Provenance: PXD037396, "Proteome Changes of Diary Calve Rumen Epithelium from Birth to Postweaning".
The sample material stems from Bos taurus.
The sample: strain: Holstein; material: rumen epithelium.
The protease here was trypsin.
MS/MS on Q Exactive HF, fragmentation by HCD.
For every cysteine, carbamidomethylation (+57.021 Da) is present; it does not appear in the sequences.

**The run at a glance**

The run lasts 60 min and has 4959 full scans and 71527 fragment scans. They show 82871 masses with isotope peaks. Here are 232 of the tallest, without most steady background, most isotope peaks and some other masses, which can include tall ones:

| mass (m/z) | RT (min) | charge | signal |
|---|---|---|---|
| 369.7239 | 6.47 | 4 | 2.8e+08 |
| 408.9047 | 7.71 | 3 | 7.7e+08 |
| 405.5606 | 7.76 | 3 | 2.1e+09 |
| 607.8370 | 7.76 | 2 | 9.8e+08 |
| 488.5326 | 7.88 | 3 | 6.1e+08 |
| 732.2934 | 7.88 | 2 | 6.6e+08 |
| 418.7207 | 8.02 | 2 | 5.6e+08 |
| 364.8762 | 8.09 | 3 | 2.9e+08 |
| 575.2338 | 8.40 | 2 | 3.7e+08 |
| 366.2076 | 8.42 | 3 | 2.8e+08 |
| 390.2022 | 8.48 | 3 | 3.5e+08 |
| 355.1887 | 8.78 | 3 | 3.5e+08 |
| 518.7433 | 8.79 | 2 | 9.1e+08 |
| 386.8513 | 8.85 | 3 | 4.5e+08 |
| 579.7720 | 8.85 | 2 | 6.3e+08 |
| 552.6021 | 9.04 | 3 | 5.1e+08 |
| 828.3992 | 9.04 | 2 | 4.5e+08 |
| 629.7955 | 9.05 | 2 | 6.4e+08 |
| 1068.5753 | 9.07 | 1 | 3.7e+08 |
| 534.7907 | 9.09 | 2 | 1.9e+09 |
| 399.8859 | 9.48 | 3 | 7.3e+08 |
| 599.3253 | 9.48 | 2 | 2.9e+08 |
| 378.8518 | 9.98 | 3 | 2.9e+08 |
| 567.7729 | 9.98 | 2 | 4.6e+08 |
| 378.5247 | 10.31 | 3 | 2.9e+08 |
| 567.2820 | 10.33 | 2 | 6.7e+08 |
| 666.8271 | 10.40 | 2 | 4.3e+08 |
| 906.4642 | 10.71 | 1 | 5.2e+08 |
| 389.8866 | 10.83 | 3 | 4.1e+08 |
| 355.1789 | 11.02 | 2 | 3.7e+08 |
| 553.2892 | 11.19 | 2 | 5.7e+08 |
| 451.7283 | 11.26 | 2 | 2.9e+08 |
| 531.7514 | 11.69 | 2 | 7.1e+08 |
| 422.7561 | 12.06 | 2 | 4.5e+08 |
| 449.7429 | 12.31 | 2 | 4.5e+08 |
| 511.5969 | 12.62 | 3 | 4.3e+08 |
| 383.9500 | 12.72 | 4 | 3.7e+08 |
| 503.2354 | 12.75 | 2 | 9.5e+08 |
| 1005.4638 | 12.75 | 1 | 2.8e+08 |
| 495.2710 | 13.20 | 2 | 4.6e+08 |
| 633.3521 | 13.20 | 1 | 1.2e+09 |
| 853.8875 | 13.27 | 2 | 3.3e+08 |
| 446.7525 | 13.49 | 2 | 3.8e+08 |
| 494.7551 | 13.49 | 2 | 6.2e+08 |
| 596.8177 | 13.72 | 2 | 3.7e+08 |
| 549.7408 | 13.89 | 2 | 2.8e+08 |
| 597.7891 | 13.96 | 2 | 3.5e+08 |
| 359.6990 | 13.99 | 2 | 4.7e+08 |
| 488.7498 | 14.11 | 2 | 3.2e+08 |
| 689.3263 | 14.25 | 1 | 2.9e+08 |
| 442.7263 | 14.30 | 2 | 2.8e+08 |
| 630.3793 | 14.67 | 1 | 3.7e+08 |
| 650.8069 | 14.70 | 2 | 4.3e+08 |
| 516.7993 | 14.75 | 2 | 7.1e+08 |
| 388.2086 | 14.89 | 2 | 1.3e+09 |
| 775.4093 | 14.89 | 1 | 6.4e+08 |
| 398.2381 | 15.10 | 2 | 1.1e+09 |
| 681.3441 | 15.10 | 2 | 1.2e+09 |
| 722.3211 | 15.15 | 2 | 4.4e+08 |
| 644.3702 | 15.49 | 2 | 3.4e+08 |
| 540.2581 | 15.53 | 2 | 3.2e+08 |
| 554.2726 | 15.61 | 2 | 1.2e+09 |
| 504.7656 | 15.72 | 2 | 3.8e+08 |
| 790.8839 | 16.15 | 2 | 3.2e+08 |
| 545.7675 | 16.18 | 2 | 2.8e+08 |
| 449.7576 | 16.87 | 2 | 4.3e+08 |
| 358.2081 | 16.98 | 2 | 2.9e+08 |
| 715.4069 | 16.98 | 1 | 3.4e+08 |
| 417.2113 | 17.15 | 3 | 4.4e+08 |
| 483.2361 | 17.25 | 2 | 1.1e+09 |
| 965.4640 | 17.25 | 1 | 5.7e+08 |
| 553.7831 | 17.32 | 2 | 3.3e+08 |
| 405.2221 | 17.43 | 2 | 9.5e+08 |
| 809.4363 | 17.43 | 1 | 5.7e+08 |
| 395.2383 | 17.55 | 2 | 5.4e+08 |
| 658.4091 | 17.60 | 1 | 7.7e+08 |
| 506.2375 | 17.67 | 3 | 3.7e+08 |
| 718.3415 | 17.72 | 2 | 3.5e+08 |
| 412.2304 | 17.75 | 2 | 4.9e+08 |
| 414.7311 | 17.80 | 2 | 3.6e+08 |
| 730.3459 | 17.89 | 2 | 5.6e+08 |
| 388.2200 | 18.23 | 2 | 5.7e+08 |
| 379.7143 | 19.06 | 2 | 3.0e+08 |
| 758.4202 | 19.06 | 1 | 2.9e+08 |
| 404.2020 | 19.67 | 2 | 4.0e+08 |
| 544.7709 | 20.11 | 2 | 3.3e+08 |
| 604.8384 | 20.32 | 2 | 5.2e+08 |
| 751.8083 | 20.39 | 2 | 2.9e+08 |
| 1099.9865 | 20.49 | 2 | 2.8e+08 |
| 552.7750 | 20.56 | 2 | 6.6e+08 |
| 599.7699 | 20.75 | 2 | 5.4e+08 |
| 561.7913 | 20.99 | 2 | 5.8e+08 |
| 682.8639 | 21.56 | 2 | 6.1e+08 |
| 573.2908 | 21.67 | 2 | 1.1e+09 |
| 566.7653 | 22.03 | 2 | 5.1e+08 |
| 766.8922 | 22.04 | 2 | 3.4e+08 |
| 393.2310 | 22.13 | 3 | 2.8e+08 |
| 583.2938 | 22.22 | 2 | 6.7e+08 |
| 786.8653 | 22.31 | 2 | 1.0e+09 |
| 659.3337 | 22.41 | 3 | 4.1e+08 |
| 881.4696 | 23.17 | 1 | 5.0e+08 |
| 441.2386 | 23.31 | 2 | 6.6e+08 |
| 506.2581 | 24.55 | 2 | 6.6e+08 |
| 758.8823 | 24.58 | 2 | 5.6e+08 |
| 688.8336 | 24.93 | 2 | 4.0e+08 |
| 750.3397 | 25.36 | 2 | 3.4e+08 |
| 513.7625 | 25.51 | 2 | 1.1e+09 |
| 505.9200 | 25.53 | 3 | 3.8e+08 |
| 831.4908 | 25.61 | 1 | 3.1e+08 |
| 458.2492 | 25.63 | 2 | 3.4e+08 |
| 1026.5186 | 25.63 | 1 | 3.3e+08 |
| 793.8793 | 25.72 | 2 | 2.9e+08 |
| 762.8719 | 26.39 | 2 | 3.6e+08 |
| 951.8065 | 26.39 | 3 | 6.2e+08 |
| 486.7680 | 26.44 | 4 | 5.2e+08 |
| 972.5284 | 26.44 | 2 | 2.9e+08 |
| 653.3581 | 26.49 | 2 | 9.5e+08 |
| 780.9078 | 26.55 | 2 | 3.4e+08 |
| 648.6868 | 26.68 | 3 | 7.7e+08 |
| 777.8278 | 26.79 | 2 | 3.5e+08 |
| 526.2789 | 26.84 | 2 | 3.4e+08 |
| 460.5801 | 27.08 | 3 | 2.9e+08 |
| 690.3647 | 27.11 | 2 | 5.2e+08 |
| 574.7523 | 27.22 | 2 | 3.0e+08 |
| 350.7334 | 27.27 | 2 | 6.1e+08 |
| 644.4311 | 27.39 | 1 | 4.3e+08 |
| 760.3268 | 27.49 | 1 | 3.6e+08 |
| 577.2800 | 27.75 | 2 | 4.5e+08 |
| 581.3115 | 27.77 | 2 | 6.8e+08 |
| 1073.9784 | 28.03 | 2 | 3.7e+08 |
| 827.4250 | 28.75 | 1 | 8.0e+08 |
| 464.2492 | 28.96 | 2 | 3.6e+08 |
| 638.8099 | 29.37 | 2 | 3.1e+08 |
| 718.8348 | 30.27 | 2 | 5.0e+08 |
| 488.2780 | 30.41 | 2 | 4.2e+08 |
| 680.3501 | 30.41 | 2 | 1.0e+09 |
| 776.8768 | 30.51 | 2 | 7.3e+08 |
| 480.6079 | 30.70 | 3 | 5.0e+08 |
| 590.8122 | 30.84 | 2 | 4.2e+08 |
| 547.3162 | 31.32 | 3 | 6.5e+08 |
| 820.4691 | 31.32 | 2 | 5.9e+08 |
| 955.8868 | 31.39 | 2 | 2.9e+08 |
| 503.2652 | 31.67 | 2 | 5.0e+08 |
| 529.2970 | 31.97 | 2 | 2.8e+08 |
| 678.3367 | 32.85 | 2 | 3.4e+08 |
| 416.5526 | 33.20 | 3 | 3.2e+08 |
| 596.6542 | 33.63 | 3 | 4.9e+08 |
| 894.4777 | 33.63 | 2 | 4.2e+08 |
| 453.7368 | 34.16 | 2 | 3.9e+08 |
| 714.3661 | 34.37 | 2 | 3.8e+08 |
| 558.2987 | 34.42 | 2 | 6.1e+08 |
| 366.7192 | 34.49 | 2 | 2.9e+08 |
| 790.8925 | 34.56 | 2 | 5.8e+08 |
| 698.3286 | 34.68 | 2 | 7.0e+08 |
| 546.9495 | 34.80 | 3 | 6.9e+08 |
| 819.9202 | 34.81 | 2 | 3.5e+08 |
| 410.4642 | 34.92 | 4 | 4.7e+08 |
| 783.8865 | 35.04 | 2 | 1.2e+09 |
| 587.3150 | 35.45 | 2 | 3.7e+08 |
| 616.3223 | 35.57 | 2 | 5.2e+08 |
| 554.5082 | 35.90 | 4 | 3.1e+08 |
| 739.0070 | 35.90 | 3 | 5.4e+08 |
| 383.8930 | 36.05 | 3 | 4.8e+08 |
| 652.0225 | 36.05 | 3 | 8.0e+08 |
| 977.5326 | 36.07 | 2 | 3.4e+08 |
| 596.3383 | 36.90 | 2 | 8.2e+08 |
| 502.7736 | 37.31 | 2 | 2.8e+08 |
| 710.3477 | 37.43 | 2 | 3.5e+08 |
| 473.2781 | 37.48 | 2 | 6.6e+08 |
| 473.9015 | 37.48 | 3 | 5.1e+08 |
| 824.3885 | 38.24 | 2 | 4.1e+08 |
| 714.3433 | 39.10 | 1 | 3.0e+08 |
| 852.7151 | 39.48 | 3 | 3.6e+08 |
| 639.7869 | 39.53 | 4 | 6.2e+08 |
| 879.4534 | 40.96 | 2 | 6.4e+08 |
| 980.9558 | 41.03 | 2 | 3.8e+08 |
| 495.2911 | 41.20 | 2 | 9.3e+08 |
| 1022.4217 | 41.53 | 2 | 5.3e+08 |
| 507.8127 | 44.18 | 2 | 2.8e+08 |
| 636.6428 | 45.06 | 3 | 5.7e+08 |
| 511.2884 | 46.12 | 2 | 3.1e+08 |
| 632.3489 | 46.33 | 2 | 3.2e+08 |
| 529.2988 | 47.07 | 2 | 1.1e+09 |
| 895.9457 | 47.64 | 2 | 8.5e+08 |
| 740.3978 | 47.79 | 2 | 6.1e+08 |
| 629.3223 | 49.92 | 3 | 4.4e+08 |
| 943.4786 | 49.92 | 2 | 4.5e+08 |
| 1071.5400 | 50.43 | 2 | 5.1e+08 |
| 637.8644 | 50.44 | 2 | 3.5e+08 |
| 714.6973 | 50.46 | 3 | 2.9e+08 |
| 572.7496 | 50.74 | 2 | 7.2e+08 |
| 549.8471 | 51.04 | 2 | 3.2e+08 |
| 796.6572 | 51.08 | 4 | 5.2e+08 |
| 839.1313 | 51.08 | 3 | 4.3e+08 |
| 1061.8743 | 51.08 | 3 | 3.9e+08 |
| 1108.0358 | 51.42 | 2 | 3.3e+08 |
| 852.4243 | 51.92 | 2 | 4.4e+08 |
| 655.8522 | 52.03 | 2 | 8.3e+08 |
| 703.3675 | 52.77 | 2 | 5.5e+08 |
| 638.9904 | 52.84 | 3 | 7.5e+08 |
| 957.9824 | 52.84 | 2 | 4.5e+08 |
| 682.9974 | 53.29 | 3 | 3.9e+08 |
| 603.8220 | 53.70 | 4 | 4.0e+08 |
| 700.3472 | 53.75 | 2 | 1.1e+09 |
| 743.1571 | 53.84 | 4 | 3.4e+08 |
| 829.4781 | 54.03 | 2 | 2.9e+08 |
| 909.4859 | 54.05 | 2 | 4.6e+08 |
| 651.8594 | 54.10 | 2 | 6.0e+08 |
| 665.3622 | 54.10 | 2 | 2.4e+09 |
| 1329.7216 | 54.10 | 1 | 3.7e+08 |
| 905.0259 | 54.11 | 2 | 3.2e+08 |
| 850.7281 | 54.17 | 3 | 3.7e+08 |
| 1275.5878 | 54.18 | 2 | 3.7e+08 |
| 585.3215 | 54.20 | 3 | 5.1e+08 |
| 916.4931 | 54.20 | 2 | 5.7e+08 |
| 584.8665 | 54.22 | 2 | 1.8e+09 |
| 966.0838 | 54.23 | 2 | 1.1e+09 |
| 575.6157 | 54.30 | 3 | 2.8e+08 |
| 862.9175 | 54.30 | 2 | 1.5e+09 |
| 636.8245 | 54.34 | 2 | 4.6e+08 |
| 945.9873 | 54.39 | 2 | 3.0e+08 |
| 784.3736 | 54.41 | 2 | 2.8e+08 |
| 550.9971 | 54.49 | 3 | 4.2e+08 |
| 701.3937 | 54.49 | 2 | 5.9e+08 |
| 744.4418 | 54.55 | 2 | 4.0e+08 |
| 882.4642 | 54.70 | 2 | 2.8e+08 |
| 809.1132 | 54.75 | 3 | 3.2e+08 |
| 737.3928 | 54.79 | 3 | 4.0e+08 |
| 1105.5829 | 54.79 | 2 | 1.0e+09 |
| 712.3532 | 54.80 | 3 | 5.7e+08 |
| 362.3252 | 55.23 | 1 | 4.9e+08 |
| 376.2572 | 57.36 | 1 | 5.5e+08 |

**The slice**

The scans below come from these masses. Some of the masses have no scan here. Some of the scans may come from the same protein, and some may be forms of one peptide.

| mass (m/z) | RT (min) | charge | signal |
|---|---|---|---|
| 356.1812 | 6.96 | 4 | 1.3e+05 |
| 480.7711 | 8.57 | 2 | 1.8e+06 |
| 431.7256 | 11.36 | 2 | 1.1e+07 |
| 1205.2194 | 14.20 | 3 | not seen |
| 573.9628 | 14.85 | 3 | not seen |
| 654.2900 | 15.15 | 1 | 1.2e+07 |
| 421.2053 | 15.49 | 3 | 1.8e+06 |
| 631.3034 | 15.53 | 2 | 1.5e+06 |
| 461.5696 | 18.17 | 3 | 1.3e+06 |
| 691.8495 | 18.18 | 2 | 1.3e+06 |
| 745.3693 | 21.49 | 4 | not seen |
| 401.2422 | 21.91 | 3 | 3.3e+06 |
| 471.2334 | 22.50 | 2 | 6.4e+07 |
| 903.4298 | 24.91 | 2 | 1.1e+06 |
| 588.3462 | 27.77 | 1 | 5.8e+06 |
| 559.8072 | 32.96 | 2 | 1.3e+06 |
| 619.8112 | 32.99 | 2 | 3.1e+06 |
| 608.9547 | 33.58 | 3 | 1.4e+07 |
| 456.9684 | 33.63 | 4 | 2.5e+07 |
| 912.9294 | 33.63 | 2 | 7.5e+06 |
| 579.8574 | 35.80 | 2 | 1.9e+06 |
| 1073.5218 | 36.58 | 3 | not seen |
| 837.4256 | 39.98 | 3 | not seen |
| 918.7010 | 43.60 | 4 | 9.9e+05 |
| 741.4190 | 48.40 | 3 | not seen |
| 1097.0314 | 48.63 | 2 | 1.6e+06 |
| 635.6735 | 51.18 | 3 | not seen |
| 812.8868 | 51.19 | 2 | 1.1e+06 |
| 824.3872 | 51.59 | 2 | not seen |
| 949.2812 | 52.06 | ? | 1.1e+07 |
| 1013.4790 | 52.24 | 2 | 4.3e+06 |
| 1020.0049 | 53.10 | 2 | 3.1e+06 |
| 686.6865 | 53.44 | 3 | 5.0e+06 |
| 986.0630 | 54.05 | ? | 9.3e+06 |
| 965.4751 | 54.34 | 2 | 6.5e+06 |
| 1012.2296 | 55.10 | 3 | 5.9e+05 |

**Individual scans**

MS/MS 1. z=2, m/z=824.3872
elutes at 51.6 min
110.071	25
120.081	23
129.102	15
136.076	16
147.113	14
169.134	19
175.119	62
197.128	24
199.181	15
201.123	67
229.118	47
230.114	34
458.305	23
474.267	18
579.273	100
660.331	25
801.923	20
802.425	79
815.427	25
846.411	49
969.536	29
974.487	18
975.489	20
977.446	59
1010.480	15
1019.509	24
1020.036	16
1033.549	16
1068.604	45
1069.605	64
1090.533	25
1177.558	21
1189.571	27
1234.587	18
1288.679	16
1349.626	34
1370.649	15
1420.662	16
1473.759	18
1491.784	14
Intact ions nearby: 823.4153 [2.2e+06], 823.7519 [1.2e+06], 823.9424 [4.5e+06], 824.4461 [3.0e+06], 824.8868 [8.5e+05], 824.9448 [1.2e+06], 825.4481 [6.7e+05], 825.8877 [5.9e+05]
Candidates:
- DLANGSIMWADVEAR, confident, 99%
Peak labels: 175.119 y1; 201.123 a2; 229.118 b2; 474.267 y4; 660.331 y6; 846.411 y7; 977.446 y8; 1090.533 y9; 1177.558 y10; 1234.587 y11

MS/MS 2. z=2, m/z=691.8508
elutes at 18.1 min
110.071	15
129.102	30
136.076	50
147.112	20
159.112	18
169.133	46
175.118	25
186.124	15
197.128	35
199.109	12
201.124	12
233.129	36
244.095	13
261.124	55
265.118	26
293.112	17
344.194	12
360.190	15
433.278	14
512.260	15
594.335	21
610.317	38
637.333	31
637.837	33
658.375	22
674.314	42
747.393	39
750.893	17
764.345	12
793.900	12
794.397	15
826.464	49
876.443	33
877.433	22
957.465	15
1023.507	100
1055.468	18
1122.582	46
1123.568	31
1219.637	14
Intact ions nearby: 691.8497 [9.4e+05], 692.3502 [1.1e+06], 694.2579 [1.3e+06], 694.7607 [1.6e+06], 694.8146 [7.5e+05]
Candidates:
- YPVFEGQETGKK, confident, 99%
Peak labels: 129.102 y1-18; 136.076 imm Y; 147.112 y1; 169.133 int(PV-28); 186.124 int(GK); 197.128 int(PV); 233.129 a2; 261.124 b2; 360.190 b3; 433.278 y4; 512.260 y9^2; 610.317 y11^2; 747.393 y7; 876.443 y8; 1023.507 y9; 1122.582 y10; 1219.637 y11

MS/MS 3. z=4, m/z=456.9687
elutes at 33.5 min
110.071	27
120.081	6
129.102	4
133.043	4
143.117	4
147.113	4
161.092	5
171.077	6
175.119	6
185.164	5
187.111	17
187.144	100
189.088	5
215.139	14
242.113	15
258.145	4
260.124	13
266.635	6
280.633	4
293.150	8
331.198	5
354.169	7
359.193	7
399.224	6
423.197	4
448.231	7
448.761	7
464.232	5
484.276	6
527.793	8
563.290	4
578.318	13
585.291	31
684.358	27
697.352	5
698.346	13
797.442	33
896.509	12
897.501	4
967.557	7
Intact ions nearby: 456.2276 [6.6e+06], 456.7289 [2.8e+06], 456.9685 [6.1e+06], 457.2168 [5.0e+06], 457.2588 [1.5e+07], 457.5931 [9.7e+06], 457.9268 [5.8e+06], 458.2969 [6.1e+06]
Candidates:
- HDLGHFMLHCLTTDK, fairly confident, 90%
Peak labels: 110.071 imm H; 120.081 imm F; 129.102 y1-18; 133.043 imm C(cam); 147.113 y1; 280.633 b5^2; 354.169 b6^2; 423.197 b4; 464.232 y4

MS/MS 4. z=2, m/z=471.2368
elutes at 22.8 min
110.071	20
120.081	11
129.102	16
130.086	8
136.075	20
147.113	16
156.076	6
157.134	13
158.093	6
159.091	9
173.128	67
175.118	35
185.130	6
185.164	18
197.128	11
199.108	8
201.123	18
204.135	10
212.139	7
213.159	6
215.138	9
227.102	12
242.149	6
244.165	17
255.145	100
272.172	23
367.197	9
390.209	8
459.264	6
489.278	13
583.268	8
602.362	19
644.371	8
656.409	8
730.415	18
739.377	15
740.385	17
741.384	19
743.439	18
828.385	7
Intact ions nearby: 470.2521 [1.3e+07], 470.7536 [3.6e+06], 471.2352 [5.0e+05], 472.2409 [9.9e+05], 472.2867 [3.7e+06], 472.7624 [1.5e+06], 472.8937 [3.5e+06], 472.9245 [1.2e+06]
Candidates:
- LAQFDYGK, confident, 99%
Peak labels: 120.081 imm F; 129.102 y1-18; 130.086 y1-17; 136.075 imm Y; 147.113 y1; 157.134 a2; 185.130 b2; 204.135 y2; 367.197 y3; 828.385 y7

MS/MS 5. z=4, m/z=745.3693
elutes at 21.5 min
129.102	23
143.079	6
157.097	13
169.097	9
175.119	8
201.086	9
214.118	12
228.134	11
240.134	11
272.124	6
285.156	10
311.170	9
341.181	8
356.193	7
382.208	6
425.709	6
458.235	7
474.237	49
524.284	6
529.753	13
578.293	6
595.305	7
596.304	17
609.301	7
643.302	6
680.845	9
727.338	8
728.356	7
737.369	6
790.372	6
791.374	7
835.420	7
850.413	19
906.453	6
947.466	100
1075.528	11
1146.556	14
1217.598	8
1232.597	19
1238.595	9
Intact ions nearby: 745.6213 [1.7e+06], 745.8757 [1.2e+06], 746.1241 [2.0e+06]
Candidates:
- GVAEASQPDKPSAPAAAAAAAAQPPASHGPER, fairly confident, 90%
Peak labels: 129.102 a2; 143.079 int(AA); 157.097 b2; 169.097 int(AP); 175.119 y1; 201.086 int(AE); 214.118 int(AAA); 228.134 b3; 240.134 int(APA); 272.124 int(AEA); 285.156 int(AAAA); 311.170 int(APAA); 341.181 int(PDK); 382.208 int(PAAAA); 425.709 y8^2; 458.235 y4; 474.237 y9^2; 529.753 y10-17^2; 596.304 int(PDKPSA); 609.301 y12^2; 643.302 b7; 850.413 y8; 906.453 y20^2; 947.466 y9; 1075.528 y10; 1146.556 y11; 1217.598 y12; 1232.597 y26^2; 1238.595 b13

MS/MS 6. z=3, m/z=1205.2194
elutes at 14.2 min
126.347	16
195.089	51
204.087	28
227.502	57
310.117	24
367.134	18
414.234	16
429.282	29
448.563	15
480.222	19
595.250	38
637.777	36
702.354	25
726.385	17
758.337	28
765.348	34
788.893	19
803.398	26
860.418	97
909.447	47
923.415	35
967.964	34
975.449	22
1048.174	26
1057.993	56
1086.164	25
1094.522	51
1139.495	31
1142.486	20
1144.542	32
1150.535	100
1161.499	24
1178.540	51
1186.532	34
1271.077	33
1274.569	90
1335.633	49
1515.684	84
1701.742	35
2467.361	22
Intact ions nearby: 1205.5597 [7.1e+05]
Candidates: no confident match

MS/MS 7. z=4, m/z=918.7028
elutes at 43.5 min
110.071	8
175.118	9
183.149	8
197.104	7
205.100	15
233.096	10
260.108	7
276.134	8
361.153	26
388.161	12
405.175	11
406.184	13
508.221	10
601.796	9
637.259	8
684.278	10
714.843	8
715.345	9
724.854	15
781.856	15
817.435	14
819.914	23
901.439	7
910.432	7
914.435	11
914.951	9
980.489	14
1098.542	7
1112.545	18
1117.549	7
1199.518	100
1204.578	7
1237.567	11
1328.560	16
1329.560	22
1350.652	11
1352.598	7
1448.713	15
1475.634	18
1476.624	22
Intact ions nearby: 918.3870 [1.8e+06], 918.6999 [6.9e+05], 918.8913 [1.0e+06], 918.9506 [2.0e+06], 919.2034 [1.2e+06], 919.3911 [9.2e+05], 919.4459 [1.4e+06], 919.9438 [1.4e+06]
Candidates:
- GRPEPGRPEPEPEPLPVCTQPFSHYGQALCLR, fairly confident, 90%
Peak labels: 110.071 imm H; 175.118 y1; 197.104 b2-17; 361.153 int(VCT); 388.161 int(SHY); 601.796 b11^2; 714.843 b13^2; 715.345 b13^2 isotope; 724.854 y12^2; 817.435 y7; 819.914 b15^2; 910.432 y15-18^2; 914.435 precursor-17^4; 980.489 y8; 1112.545 b20^2; 1117.549 y9; 1204.578 y10; 1448.713 y12

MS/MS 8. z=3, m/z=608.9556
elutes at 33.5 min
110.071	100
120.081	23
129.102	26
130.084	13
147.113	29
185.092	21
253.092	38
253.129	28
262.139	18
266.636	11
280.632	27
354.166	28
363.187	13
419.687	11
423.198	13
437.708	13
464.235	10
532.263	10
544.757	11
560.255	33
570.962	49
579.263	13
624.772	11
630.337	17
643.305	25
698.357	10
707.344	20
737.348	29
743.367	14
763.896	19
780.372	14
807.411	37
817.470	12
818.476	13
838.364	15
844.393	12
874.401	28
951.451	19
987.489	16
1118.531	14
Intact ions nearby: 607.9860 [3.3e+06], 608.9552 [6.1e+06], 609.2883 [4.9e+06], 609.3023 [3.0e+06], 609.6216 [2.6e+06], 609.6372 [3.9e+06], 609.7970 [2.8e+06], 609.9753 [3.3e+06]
Same neutral mass as scan 3, in a different charge state and at about the same time. Recurring here: scan 3's b4, b5^2, b6^2, y1 and y4.
Candidates:
- HDLGHFMLHCLTTDK, confident, 99%
Peak labels: 110.071 imm H; 120.081 imm F; 129.102 y1-18; 130.084 y1-17; 147.113 y1; 253.092 b2; 262.139 y2; 280.632 b5^2; 354.166 b6^2; 363.187 y3; 419.687 b7^2; 423.198 b4; 437.708 y7^2; 464.235 y4; 532.263 a5; 544.757 b9^2; 560.255 b5; 624.772 b10^2; 737.348 y6; 838.364 b7; 844.393 y14^2; 874.401 y7; 951.451 b8; 987.489 y8; 1118.531 y9

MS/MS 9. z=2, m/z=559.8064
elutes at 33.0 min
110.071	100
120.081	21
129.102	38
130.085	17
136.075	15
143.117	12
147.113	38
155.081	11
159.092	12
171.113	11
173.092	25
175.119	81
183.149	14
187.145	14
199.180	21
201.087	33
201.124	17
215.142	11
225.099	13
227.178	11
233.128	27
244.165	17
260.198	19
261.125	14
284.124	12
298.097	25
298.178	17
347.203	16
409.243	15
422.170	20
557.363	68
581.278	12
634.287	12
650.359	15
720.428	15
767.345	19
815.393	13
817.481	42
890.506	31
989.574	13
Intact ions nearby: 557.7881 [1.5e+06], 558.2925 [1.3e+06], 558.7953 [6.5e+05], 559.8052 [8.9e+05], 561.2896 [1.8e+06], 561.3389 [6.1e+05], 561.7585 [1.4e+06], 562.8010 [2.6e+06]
Candidates:
- EATPYPSLIK, confident, 99%
Peak labels: 129.102 y1-18; 130.085 y1-17; 136.075 imm Y; 147.113 y1; 173.092 a2; 201.087 b2; 260.198 y2; 284.124 b3-18; 298.178 int(PSL); 409.243 y7^2; 557.363 y5; 720.428 y6; 817.481 y7; 989.574 y9

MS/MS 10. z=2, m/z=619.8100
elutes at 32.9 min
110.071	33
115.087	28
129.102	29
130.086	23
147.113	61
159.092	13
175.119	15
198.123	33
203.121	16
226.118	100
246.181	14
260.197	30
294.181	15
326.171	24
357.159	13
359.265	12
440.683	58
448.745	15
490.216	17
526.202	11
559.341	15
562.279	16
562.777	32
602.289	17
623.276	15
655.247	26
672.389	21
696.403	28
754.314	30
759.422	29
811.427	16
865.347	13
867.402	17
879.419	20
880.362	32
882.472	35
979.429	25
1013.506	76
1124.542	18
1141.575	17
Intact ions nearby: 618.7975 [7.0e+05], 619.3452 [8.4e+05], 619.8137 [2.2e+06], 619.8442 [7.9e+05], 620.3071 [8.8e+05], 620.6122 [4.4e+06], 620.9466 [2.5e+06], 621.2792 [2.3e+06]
Candidates:
- PQMADHAEVLK, confident, 99%
Peak labels: 110.071 imm H; 129.102 y1-18; 130.086 y1-17; 147.113 y1; 198.123 a2; 226.118 b2; 260.197 y2; 357.159 b3; 359.265 y3; 440.683 b8^2; 490.216 b9^2; 559.341 y5; 562.279 y10-18^2; 562.777 y10-17^2; 696.403 y6; 811.427 y7; 880.362 b8; 882.472 y8; 979.429 b9; 1013.506 y9; 1124.542 y10-17; 1141.575 y10

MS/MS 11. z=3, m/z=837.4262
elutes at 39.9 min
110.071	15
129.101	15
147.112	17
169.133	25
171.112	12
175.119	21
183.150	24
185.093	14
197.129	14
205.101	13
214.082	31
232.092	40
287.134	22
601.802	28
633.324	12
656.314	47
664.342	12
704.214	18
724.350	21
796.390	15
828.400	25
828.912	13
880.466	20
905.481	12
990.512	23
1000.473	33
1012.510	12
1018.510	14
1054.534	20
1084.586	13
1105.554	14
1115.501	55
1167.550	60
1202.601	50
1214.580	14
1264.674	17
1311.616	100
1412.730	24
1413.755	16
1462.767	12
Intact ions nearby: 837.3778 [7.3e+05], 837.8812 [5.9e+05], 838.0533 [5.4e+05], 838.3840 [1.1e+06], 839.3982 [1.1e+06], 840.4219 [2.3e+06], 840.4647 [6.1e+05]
Candidates:
- KVEITTETISLQPDSGVVESSYK, tentative, 60%
Peak labels: 129.101 y1-18; 147.112 y1; 796.390 y15-17^2; 1084.586 b10-18; 1167.550 y11
Further peaks fit a co-eluting peptide: SSGMPVDGFYTEEVR, charge 2, m/z 837.38; its peaks: 175.119 y1; 232.092 b3; 633.324 y5; 1000.473 y8; 1115.501 y9; 1311.616 y11

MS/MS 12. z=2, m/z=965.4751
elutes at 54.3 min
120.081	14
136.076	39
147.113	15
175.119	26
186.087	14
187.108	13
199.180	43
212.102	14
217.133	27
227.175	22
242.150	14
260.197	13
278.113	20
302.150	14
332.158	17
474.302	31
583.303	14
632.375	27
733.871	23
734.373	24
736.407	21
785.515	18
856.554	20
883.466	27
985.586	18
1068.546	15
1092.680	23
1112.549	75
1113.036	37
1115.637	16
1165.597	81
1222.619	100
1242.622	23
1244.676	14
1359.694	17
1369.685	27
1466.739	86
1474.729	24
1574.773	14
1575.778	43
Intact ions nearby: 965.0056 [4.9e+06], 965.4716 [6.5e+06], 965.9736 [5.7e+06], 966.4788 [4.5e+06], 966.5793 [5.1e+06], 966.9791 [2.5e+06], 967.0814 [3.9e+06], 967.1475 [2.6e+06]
Candidates:
- VSYNPFGPGQFFDLSVR, confident, 99%
Peak labels: 120.081 imm F; 136.076 imm Y; 175.119 y1; 186.087 int(GQ); 187.108 b2; 212.102 int(NP); 278.113 int(YN); 302.150 int(PFG); 332.158 b3-18; 474.302 y4; 583.303 y10^2; 733.871 y13^2; 734.373 y13^2 isotope; 883.466 y7; 1068.546 y9; 1165.597 y10; 1222.619 y11; 1369.685 y12; 1466.739 y13

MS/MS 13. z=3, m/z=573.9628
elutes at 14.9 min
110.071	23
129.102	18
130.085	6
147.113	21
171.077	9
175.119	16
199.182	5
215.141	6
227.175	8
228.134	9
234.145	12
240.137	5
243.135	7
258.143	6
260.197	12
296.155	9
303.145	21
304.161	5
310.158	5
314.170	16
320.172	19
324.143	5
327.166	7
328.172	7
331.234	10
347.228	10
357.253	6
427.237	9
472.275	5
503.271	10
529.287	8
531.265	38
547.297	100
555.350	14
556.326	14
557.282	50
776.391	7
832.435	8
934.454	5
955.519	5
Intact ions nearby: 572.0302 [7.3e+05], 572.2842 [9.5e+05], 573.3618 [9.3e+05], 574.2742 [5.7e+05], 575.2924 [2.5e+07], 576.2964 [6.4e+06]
Candidates:
- HWIGCGAHLSKPVEK isolated at M+1, tentative, 60%
- ELWRIQDVM[Oxidation]EGLSK, doubtful, 10%
Peak labels (top candidate): 110.071 imm H; 129.102 y1-18; 130.085 y1-17; 147.113 y1; 258.143 y2-18; 296.155 a2; 324.143 b2; 472.275 y4

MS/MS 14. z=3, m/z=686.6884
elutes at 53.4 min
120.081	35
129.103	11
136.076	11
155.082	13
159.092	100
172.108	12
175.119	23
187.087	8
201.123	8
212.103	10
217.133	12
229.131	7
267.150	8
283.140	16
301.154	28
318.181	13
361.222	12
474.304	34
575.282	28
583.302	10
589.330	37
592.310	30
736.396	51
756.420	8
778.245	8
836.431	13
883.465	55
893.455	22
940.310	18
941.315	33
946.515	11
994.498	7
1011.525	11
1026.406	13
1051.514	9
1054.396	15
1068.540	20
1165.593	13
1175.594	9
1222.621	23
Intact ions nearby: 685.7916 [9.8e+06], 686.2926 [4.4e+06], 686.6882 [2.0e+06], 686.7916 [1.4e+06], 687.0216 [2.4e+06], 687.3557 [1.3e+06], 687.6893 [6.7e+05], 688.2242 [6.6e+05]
Relative to scan 12, this peptide measures about 128.11 Da heavier. Recurring here: scan 12's y1, y4, y7, y9, y10, y10^2 and y11.
Candidates:
- KVSYNPFGPGQFFDLSVR, confident, 99%
Peak labels: 120.081 imm F; 136.076 imm Y; 155.082 int(GP); 172.108 y3-18^2; 175.119 y1; 201.123 int(LS); 212.103 int(NP); 283.140 int(PGQ); 361.222 y3; 474.304 y4; 575.282 b5-17; 583.302 y10^2; 589.330 y5; 592.310 b5; 736.396 y6; 836.431 b7; 883.465 y7; 893.455 b8; 994.498 y8-17; 1011.525 y8; 1051.514 y9-17; 1068.540 y9; 1165.593 y10; 1175.594 b11; 1222.621 y11

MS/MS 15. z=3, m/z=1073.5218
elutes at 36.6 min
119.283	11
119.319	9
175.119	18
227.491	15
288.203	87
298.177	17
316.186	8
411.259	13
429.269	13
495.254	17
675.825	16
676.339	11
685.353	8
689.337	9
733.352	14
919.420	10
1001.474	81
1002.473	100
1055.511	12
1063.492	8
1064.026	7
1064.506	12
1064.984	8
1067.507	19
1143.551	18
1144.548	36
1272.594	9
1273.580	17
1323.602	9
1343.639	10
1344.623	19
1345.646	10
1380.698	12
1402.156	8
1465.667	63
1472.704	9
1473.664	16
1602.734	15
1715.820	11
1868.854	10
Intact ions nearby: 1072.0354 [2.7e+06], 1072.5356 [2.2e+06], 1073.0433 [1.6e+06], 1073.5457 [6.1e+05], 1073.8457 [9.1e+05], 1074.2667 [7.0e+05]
Candidates:
- ASTRPVHQIQFDEGADDFVDREETADLR isolated at M+1, tentative, 60%
Peak labels: 175.119 y1; 288.203 y2; 495.254 y8^2; 675.825 y11^2; 733.352 y12^2; 919.420 y16^2; 1067.507 precursor-17^3; 1344.623 y23-17^2; 1380.698 b12; 1465.667 y12

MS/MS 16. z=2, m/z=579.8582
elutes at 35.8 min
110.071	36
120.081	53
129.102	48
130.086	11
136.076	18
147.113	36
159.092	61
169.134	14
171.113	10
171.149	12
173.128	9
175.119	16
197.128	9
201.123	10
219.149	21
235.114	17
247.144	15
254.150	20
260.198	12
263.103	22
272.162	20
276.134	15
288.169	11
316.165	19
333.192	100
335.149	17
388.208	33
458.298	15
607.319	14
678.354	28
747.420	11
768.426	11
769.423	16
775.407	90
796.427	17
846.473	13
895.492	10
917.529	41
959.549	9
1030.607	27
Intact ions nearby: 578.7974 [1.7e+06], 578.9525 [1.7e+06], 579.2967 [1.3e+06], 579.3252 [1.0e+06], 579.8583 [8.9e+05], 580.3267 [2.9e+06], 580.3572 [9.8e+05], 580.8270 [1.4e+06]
Candidates:
- KLGLSTLEGLK, fairly confident, 90%
Peak labels: 129.102 y1-18; 130.086 y1-17; 147.113 y1; 260.198 y2; 747.420 y7; 917.529 y9; 1030.607 y10

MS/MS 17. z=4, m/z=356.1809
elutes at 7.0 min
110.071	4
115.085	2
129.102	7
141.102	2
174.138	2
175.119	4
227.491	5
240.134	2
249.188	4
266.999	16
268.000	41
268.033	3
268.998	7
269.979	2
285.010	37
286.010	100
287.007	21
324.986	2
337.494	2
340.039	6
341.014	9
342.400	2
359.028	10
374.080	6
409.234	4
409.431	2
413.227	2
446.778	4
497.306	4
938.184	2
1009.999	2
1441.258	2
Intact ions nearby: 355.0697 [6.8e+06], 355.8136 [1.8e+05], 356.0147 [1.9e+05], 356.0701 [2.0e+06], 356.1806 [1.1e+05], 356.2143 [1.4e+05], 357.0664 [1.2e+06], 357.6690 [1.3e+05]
Candidates: no reliable match

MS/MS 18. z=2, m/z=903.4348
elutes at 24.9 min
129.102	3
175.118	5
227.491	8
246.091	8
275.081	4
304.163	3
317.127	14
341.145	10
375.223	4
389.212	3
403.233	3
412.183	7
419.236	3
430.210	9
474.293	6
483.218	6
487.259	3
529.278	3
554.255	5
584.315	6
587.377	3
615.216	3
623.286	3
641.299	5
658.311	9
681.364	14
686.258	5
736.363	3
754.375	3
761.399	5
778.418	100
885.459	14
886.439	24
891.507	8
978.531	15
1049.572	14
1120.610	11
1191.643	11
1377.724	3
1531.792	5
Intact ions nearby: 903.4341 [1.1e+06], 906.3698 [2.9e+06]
Candidates:
- GGCPGGEAAASLPPPPGGTR, confident, 99%
Peak labels: 175.118 y1; 275.081 b3; 341.145 int(PGGE); 412.183 int(PGGEA); 483.218 int(PGGEAA); 487.259 y5; 584.315 y6; 615.216 b7; 681.364 y7; 686.258 b8; 761.399 y8-17; 778.418 y8; 891.507 y9; 978.531 y10; 1049.572 y11; 1120.610 y12; 1191.643 y13; 1377.724 y15; 1531.792 y17

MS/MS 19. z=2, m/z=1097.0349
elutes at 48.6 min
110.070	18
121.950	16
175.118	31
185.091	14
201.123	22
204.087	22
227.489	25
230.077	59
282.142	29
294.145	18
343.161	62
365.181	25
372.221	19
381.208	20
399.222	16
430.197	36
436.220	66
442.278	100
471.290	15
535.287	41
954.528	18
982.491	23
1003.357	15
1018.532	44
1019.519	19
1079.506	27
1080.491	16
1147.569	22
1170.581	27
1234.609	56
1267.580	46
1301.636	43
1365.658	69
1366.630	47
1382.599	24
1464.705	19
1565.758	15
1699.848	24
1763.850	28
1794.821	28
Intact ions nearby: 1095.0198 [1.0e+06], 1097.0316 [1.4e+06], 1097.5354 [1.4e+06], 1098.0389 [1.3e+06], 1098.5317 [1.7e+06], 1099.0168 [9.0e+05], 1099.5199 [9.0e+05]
Candidates:
- NDLSPTTVMSEGAQNIVAAM[Oxidation]K, confident, 99%
Peak labels: 185.091 int(SP); 201.123 int(LS); 230.077 b2; 294.145 y2; 343.161 b3; 365.181 y3; 372.221 y4-64; 399.222 int(LSPT); 430.197 b4; 436.220 y4; 471.290 y5-64; 535.287 y5; 954.528 y10-64; 982.491 y19^2; 1018.532 y10; 1147.569 y11; 1234.609 y12; 1365.658 y13; 1464.705 y14; 1565.758 y15; 1763.850 y17

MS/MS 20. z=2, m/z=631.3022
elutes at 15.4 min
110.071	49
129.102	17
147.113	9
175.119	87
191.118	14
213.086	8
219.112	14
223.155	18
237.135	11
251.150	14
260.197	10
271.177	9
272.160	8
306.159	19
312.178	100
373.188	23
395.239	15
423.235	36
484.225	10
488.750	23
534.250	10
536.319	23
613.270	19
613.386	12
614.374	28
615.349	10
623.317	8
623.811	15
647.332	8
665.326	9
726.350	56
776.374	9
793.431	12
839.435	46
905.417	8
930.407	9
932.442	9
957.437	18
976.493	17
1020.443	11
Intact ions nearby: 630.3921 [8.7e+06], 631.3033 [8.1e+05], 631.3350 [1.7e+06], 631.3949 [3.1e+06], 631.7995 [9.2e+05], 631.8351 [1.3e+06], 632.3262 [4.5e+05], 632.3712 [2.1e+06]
Candidates:
- AFLMQHDSANK, fairly confident, 90%
Peak labels: 110.071 imm H; 129.102 y1-18; 147.113 y1; 191.118 a2; 219.112 b2; 534.250 y5; 930.407 b8
Further peaks fit a co-eluting peptide: VSVHIIEGDHR, charge 2, m/z 631.34; its peaks: 175.119 y1; 312.178 y2; 423.235 b4; 484.225 y4; 536.319 b5; 613.270 y5; 726.350 y6; 839.435 y7; 976.493 y8

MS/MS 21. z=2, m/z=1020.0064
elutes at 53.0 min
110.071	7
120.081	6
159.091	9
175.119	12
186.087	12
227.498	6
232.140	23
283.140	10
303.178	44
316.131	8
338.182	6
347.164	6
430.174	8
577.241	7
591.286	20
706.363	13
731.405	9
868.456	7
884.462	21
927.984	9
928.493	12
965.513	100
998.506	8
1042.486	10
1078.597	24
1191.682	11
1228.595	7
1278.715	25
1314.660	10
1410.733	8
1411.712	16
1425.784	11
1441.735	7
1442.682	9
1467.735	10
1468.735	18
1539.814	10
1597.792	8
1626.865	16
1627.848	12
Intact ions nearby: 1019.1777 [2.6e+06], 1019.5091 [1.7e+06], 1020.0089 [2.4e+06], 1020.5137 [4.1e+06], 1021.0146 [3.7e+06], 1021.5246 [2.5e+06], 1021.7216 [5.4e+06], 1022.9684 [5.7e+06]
Candidates:
- LPTMEGPPAFNPPVPFN[Deamidated]GR, fairly confident, 90%
Peak labels: 120.081 imm F; 175.119 y1; 232.140 y2; 347.164 y3; 591.286 y5; 884.462 y8; 998.506 y9; 1467.735 y14

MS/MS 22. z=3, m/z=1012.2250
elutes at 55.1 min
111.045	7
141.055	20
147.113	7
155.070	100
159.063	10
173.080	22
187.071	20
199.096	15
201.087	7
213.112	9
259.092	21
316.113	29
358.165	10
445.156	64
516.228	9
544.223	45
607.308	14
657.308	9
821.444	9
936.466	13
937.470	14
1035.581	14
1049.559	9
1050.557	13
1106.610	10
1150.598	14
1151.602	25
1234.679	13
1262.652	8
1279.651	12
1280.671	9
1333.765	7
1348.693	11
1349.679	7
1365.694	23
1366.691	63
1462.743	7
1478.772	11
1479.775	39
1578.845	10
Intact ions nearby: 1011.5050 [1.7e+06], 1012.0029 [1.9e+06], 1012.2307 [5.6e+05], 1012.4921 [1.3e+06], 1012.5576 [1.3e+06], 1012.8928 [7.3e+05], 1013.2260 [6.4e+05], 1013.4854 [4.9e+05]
Candidates:
- IALFGATGNTGLTTLAQAVQAGYEVTVLVR, tentative, 60%
Peak labels: 1035.581 y9; 1106.610 y10; 1234.679 y11; 1333.765 y12
Further peaks fit a co-eluting peptide: DAEEVISQTIDTITDMIK, charge 2, m/z 1011.50; its peaks: 147.113 y1; 187.071 b2; 316.113 b3; 445.156 b4; 544.223 b5; 607.308 y5; 657.308 b6; 821.444 y7; 936.466 y8; 1049.559 y9; 1150.598 y10; 1365.694 y12; 1478.772 y13

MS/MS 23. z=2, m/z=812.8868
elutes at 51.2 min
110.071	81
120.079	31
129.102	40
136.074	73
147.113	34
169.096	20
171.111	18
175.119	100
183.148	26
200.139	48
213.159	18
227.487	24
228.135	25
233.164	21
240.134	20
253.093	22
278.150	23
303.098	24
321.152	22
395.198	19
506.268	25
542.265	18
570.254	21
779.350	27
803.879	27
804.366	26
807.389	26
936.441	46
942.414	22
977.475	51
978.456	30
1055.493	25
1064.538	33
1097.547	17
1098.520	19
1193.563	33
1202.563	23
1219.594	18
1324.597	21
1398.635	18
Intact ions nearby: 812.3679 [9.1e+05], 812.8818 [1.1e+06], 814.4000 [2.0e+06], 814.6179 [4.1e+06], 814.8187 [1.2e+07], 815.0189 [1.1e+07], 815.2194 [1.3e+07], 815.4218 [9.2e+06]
Candidates:
- GLDHFLYGLSDEMK, confident, 99%
Peak labels: 110.071 imm H; 120.079 imm F; 129.102 y1-18; 136.074 imm Y; 147.113 y1; 171.111 b2; 278.150 y2; 542.265 a5; 570.254 b5; 779.350 y7; 803.879 precursor-18^2; 804.366 precursor-17^2; 942.414 y8; 1055.493 y9; 1202.563 y10

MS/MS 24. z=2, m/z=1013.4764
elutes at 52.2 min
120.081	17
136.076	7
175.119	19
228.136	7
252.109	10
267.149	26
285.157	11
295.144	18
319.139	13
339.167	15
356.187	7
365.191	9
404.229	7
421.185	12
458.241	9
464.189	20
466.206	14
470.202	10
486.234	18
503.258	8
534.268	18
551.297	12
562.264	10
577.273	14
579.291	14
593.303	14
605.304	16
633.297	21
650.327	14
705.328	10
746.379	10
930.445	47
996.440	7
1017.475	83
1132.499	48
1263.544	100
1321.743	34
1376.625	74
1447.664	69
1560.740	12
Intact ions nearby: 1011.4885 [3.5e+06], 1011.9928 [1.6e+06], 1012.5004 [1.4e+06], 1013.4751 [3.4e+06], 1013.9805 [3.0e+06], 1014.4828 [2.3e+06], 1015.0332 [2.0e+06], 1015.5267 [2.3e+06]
Candidates:
- FFGNLAIMDSPQQICER, confident, 99%
Peak labels: 120.081 imm F; 175.119 y1; 267.149 a2; 285.157 int(GNL); 295.144 b2; 319.139 int(FGN); 464.189 y3; 466.206 b4; 551.297 a5; 562.264 b5-17; 577.273 y4; 579.291 b5; 633.297 b6-17; 650.327 b6; 705.328 y5; 746.379 b7-17; 930.445 y7; 1017.475 y8; 1132.499 y9; 1263.544 y10; 1376.625 y11; 1447.664 y12; 1560.740 y13

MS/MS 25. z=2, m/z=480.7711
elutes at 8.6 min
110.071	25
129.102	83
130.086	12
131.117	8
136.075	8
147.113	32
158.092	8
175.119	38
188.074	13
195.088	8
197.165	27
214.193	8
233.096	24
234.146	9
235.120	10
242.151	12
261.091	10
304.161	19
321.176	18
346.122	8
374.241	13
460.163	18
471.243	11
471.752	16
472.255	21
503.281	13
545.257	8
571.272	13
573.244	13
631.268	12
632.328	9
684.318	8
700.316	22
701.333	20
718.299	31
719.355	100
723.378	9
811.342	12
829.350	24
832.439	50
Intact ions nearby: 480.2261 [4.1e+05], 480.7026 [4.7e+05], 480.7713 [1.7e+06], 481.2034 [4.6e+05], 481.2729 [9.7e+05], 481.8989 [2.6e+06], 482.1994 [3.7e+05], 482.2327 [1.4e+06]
Candidates:
- KISEENIK, confident, 99%
Peak labels: 129.102 y1-18; 130.086 y1-17; 147.113 y1; 214.193 a2; 346.122 int(SEE); 374.241 y3; 460.163 int(SEEN); 472.255 precursor-17^2; 503.281 y4; 632.328 y5; 684.318 b6-17; 719.355 y6; 832.439 y7

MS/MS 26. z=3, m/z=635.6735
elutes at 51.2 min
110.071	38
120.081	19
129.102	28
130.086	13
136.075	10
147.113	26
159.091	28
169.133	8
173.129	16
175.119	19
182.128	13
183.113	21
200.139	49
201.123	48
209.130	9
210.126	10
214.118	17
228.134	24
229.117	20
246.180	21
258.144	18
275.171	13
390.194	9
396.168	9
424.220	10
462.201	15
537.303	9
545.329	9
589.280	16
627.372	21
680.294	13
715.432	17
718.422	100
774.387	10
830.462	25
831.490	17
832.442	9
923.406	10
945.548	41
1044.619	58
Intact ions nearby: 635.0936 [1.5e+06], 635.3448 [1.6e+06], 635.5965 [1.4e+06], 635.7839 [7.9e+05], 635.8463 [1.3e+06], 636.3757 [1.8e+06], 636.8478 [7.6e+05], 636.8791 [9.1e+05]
Candidates:
- GHLHSLETSIDGILADVK, fairly confident, 90%
Peak labels: 110.071 imm H; 129.102 y1-18; 130.086 y1-17; 147.113 y1; 246.180 y2; 545.329 y5; 715.432 y7; 774.387 b7; 830.462 y8

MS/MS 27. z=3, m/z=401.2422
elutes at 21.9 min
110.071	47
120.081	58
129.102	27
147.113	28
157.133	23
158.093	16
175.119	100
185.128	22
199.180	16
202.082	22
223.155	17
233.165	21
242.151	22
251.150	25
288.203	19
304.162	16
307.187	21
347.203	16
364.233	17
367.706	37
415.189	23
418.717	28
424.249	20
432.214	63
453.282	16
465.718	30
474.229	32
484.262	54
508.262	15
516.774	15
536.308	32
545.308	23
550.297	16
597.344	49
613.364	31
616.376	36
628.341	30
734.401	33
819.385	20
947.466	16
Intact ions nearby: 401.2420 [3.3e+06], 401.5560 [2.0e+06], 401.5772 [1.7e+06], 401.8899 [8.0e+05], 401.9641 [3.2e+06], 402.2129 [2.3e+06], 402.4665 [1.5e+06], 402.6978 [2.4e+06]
Candidates:
- LQILHIHTAR, confident, 99%
Peak labels: 110.071 imm H; 158.093 y1-17; 175.119 y1; 242.151 b2; 347.203 y3; 364.233 int(ILH); 367.706 y6^2; 424.249 y7^2; 484.262 y4; 536.308 y9-17^2; 597.344 y5; 734.401 y6

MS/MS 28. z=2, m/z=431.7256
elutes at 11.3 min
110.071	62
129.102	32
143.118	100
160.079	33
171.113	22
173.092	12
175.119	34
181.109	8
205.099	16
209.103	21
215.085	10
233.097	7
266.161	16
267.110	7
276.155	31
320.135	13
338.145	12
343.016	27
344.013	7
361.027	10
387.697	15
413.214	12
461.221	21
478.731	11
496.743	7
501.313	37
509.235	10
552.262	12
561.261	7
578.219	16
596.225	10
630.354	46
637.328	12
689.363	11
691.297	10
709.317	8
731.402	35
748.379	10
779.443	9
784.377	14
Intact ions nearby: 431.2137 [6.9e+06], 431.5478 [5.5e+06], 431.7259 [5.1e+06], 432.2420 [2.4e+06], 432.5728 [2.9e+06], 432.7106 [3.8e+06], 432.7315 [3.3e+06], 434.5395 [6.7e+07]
Candidates:
- MTEGAVVR, confident, 99%
Peak labels: 175.119 y1; 205.099 a2; 215.085 b2-18; 233.097 b2; 501.313 y5; 630.354 y6; 731.402 y7

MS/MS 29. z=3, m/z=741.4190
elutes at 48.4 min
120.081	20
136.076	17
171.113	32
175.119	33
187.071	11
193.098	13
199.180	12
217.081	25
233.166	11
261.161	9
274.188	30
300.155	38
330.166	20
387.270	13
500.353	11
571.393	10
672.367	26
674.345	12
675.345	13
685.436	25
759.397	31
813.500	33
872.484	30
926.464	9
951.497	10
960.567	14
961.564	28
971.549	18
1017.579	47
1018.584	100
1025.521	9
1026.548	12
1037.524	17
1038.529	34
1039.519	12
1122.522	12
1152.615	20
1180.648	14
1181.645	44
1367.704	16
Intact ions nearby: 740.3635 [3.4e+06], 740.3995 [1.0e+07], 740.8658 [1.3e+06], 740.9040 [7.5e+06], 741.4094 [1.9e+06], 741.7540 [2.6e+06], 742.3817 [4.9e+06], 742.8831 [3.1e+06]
Candidates:
- LLSKPQDALEGVVLSPSLEAR, fairly confident, 90%
Peak labels: 175.119 y1; 199.180 a2; 672.367 y6; 759.397 y7; 872.484 y8; 971.549 y9; 1152.615 b11
Further peaks fit a co-eluting peptide: LGEYGFQNALIVR, charge 2, m/z 740.40; its peaks: 171.113 b2; 274.188 y2; 300.155 b3; 387.270 y3; 500.353 y4; 571.393 y5; 685.436 y6; 1017.579 y9; 1180.648 y10

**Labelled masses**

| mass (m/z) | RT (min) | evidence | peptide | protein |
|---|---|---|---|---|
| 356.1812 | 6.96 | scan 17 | not assigned | - |
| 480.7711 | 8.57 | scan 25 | KISEENIK | AP2M1 |
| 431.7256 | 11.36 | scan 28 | MTEGAVVR | LGALS4 |
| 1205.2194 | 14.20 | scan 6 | not assigned | - |
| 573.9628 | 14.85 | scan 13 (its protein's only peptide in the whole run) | HWIGCGAHLSKPVEK isolated at M+1 (uncertain) | MRPS16, if the peptide is right (rests on one peptide) |
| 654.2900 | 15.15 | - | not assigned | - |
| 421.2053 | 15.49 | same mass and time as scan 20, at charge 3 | AFLMQHDSANK | LONP1 |
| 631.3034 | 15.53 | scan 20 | AFLMQHDSANK | LONP1 |
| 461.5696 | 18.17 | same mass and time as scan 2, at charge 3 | YPVFEGQETGKK | GARS1 |
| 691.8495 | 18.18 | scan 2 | YPVFEGQETGKK | GARS1 |
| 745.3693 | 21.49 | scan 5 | GVAEASQPDKPSAPAAAAAAAAQPPASHGPER | BAG3 |
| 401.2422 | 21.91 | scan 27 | LQILHIHTAR | NSF |
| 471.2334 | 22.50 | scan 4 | LAQFDYGK | ATAD3 |
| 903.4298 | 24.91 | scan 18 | GGCPGGEAAASLPPPPGGTR | BTF3 |
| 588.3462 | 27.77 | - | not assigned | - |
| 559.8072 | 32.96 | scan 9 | EATPYPSLIK | IDE |
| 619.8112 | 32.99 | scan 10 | PQMADHAEVLK | HMGCL |
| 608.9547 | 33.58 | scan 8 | HDLGHFMLHCLTTDK | BLVRB |
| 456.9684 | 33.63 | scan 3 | HDLGHFMLHCLTTDK | BLVRB |
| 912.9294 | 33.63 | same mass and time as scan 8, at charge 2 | HDLGHFMLHCLTTDK | BLVRB |
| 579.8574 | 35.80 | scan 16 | KLGLSTLEGLK | TPD52L2 |
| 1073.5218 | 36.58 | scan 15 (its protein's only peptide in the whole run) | ASTRPVHQIQFDEGADDFVDREETADLR isolated at M+1 (uncertain) | MRPS31, if the peptide is right (rests on one peptide) |
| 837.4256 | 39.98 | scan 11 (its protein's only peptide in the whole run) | KVEITTETISLQPDSGVVESSYK (uncertain) | PIGK, if the peptide is right (rests on one peptide) |
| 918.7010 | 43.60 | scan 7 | GRPEPGRPEPEPEPLPVCTQPFSHYGQALCLR | AP-B |
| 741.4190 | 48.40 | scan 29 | LLSKPQDALEGVVLSPSLEAR | ATAD3 |
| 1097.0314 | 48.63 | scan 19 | NDLSPTTVMSEGAQNIVAAM[Oxidation]K | BLVRB |
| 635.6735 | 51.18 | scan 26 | GHLHSLETSIDGILADVK | LAMC2 |
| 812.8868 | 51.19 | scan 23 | GLDHFLYGLSDEMK | PITRM1 |
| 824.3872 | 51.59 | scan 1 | DLANGSIMWADVEAR | GARS1 |
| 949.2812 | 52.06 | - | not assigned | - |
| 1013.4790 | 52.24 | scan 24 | FFGNLAIMDSPQQICER | PSMD5 |
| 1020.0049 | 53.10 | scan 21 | LPTMEGPPAFNPPVPFN[Deamidated]GR | LGALS4 |
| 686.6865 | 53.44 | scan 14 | KVSYNPFGPGQFFDLSVR | LGALS4 |
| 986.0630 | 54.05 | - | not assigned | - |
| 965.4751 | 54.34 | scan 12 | VSYNPFGPGQFFDLSVR | LGALS4 |
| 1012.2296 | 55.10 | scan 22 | IALFGATGNTGLTTLAQAVQAGYEVTVLVR (uncertain) | BLVRB, if the peptide is right |

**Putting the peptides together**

- Scans 1 and 2: 2 peptides of Glycine--tRNA ligase (GARS1, A5D7A2). These scans cover residues 708-734 of its 739 residues.
- Scans 3, 8 and 19: 2 peptides of Flavin reductase (NADPH) (BLVRB, P52556). These scans cover residues 79-99 and 179-193 of its 206 residues. Scan 22 may belong here too.
- Scans 4 and 29: 2 peptides of ATPase family AAA domain-containing protein 3 (ATAD3, A7YWC4). These scans cover residues 306-326 and 505-512 of its 586 residues.
- Scans 12, 14, 21 and 28: 4 peptides of Galectin-4 (LGALS4, Q3T0D6). These scans cover residues 188-206, 250-257 and 271-288 of its 332 residues.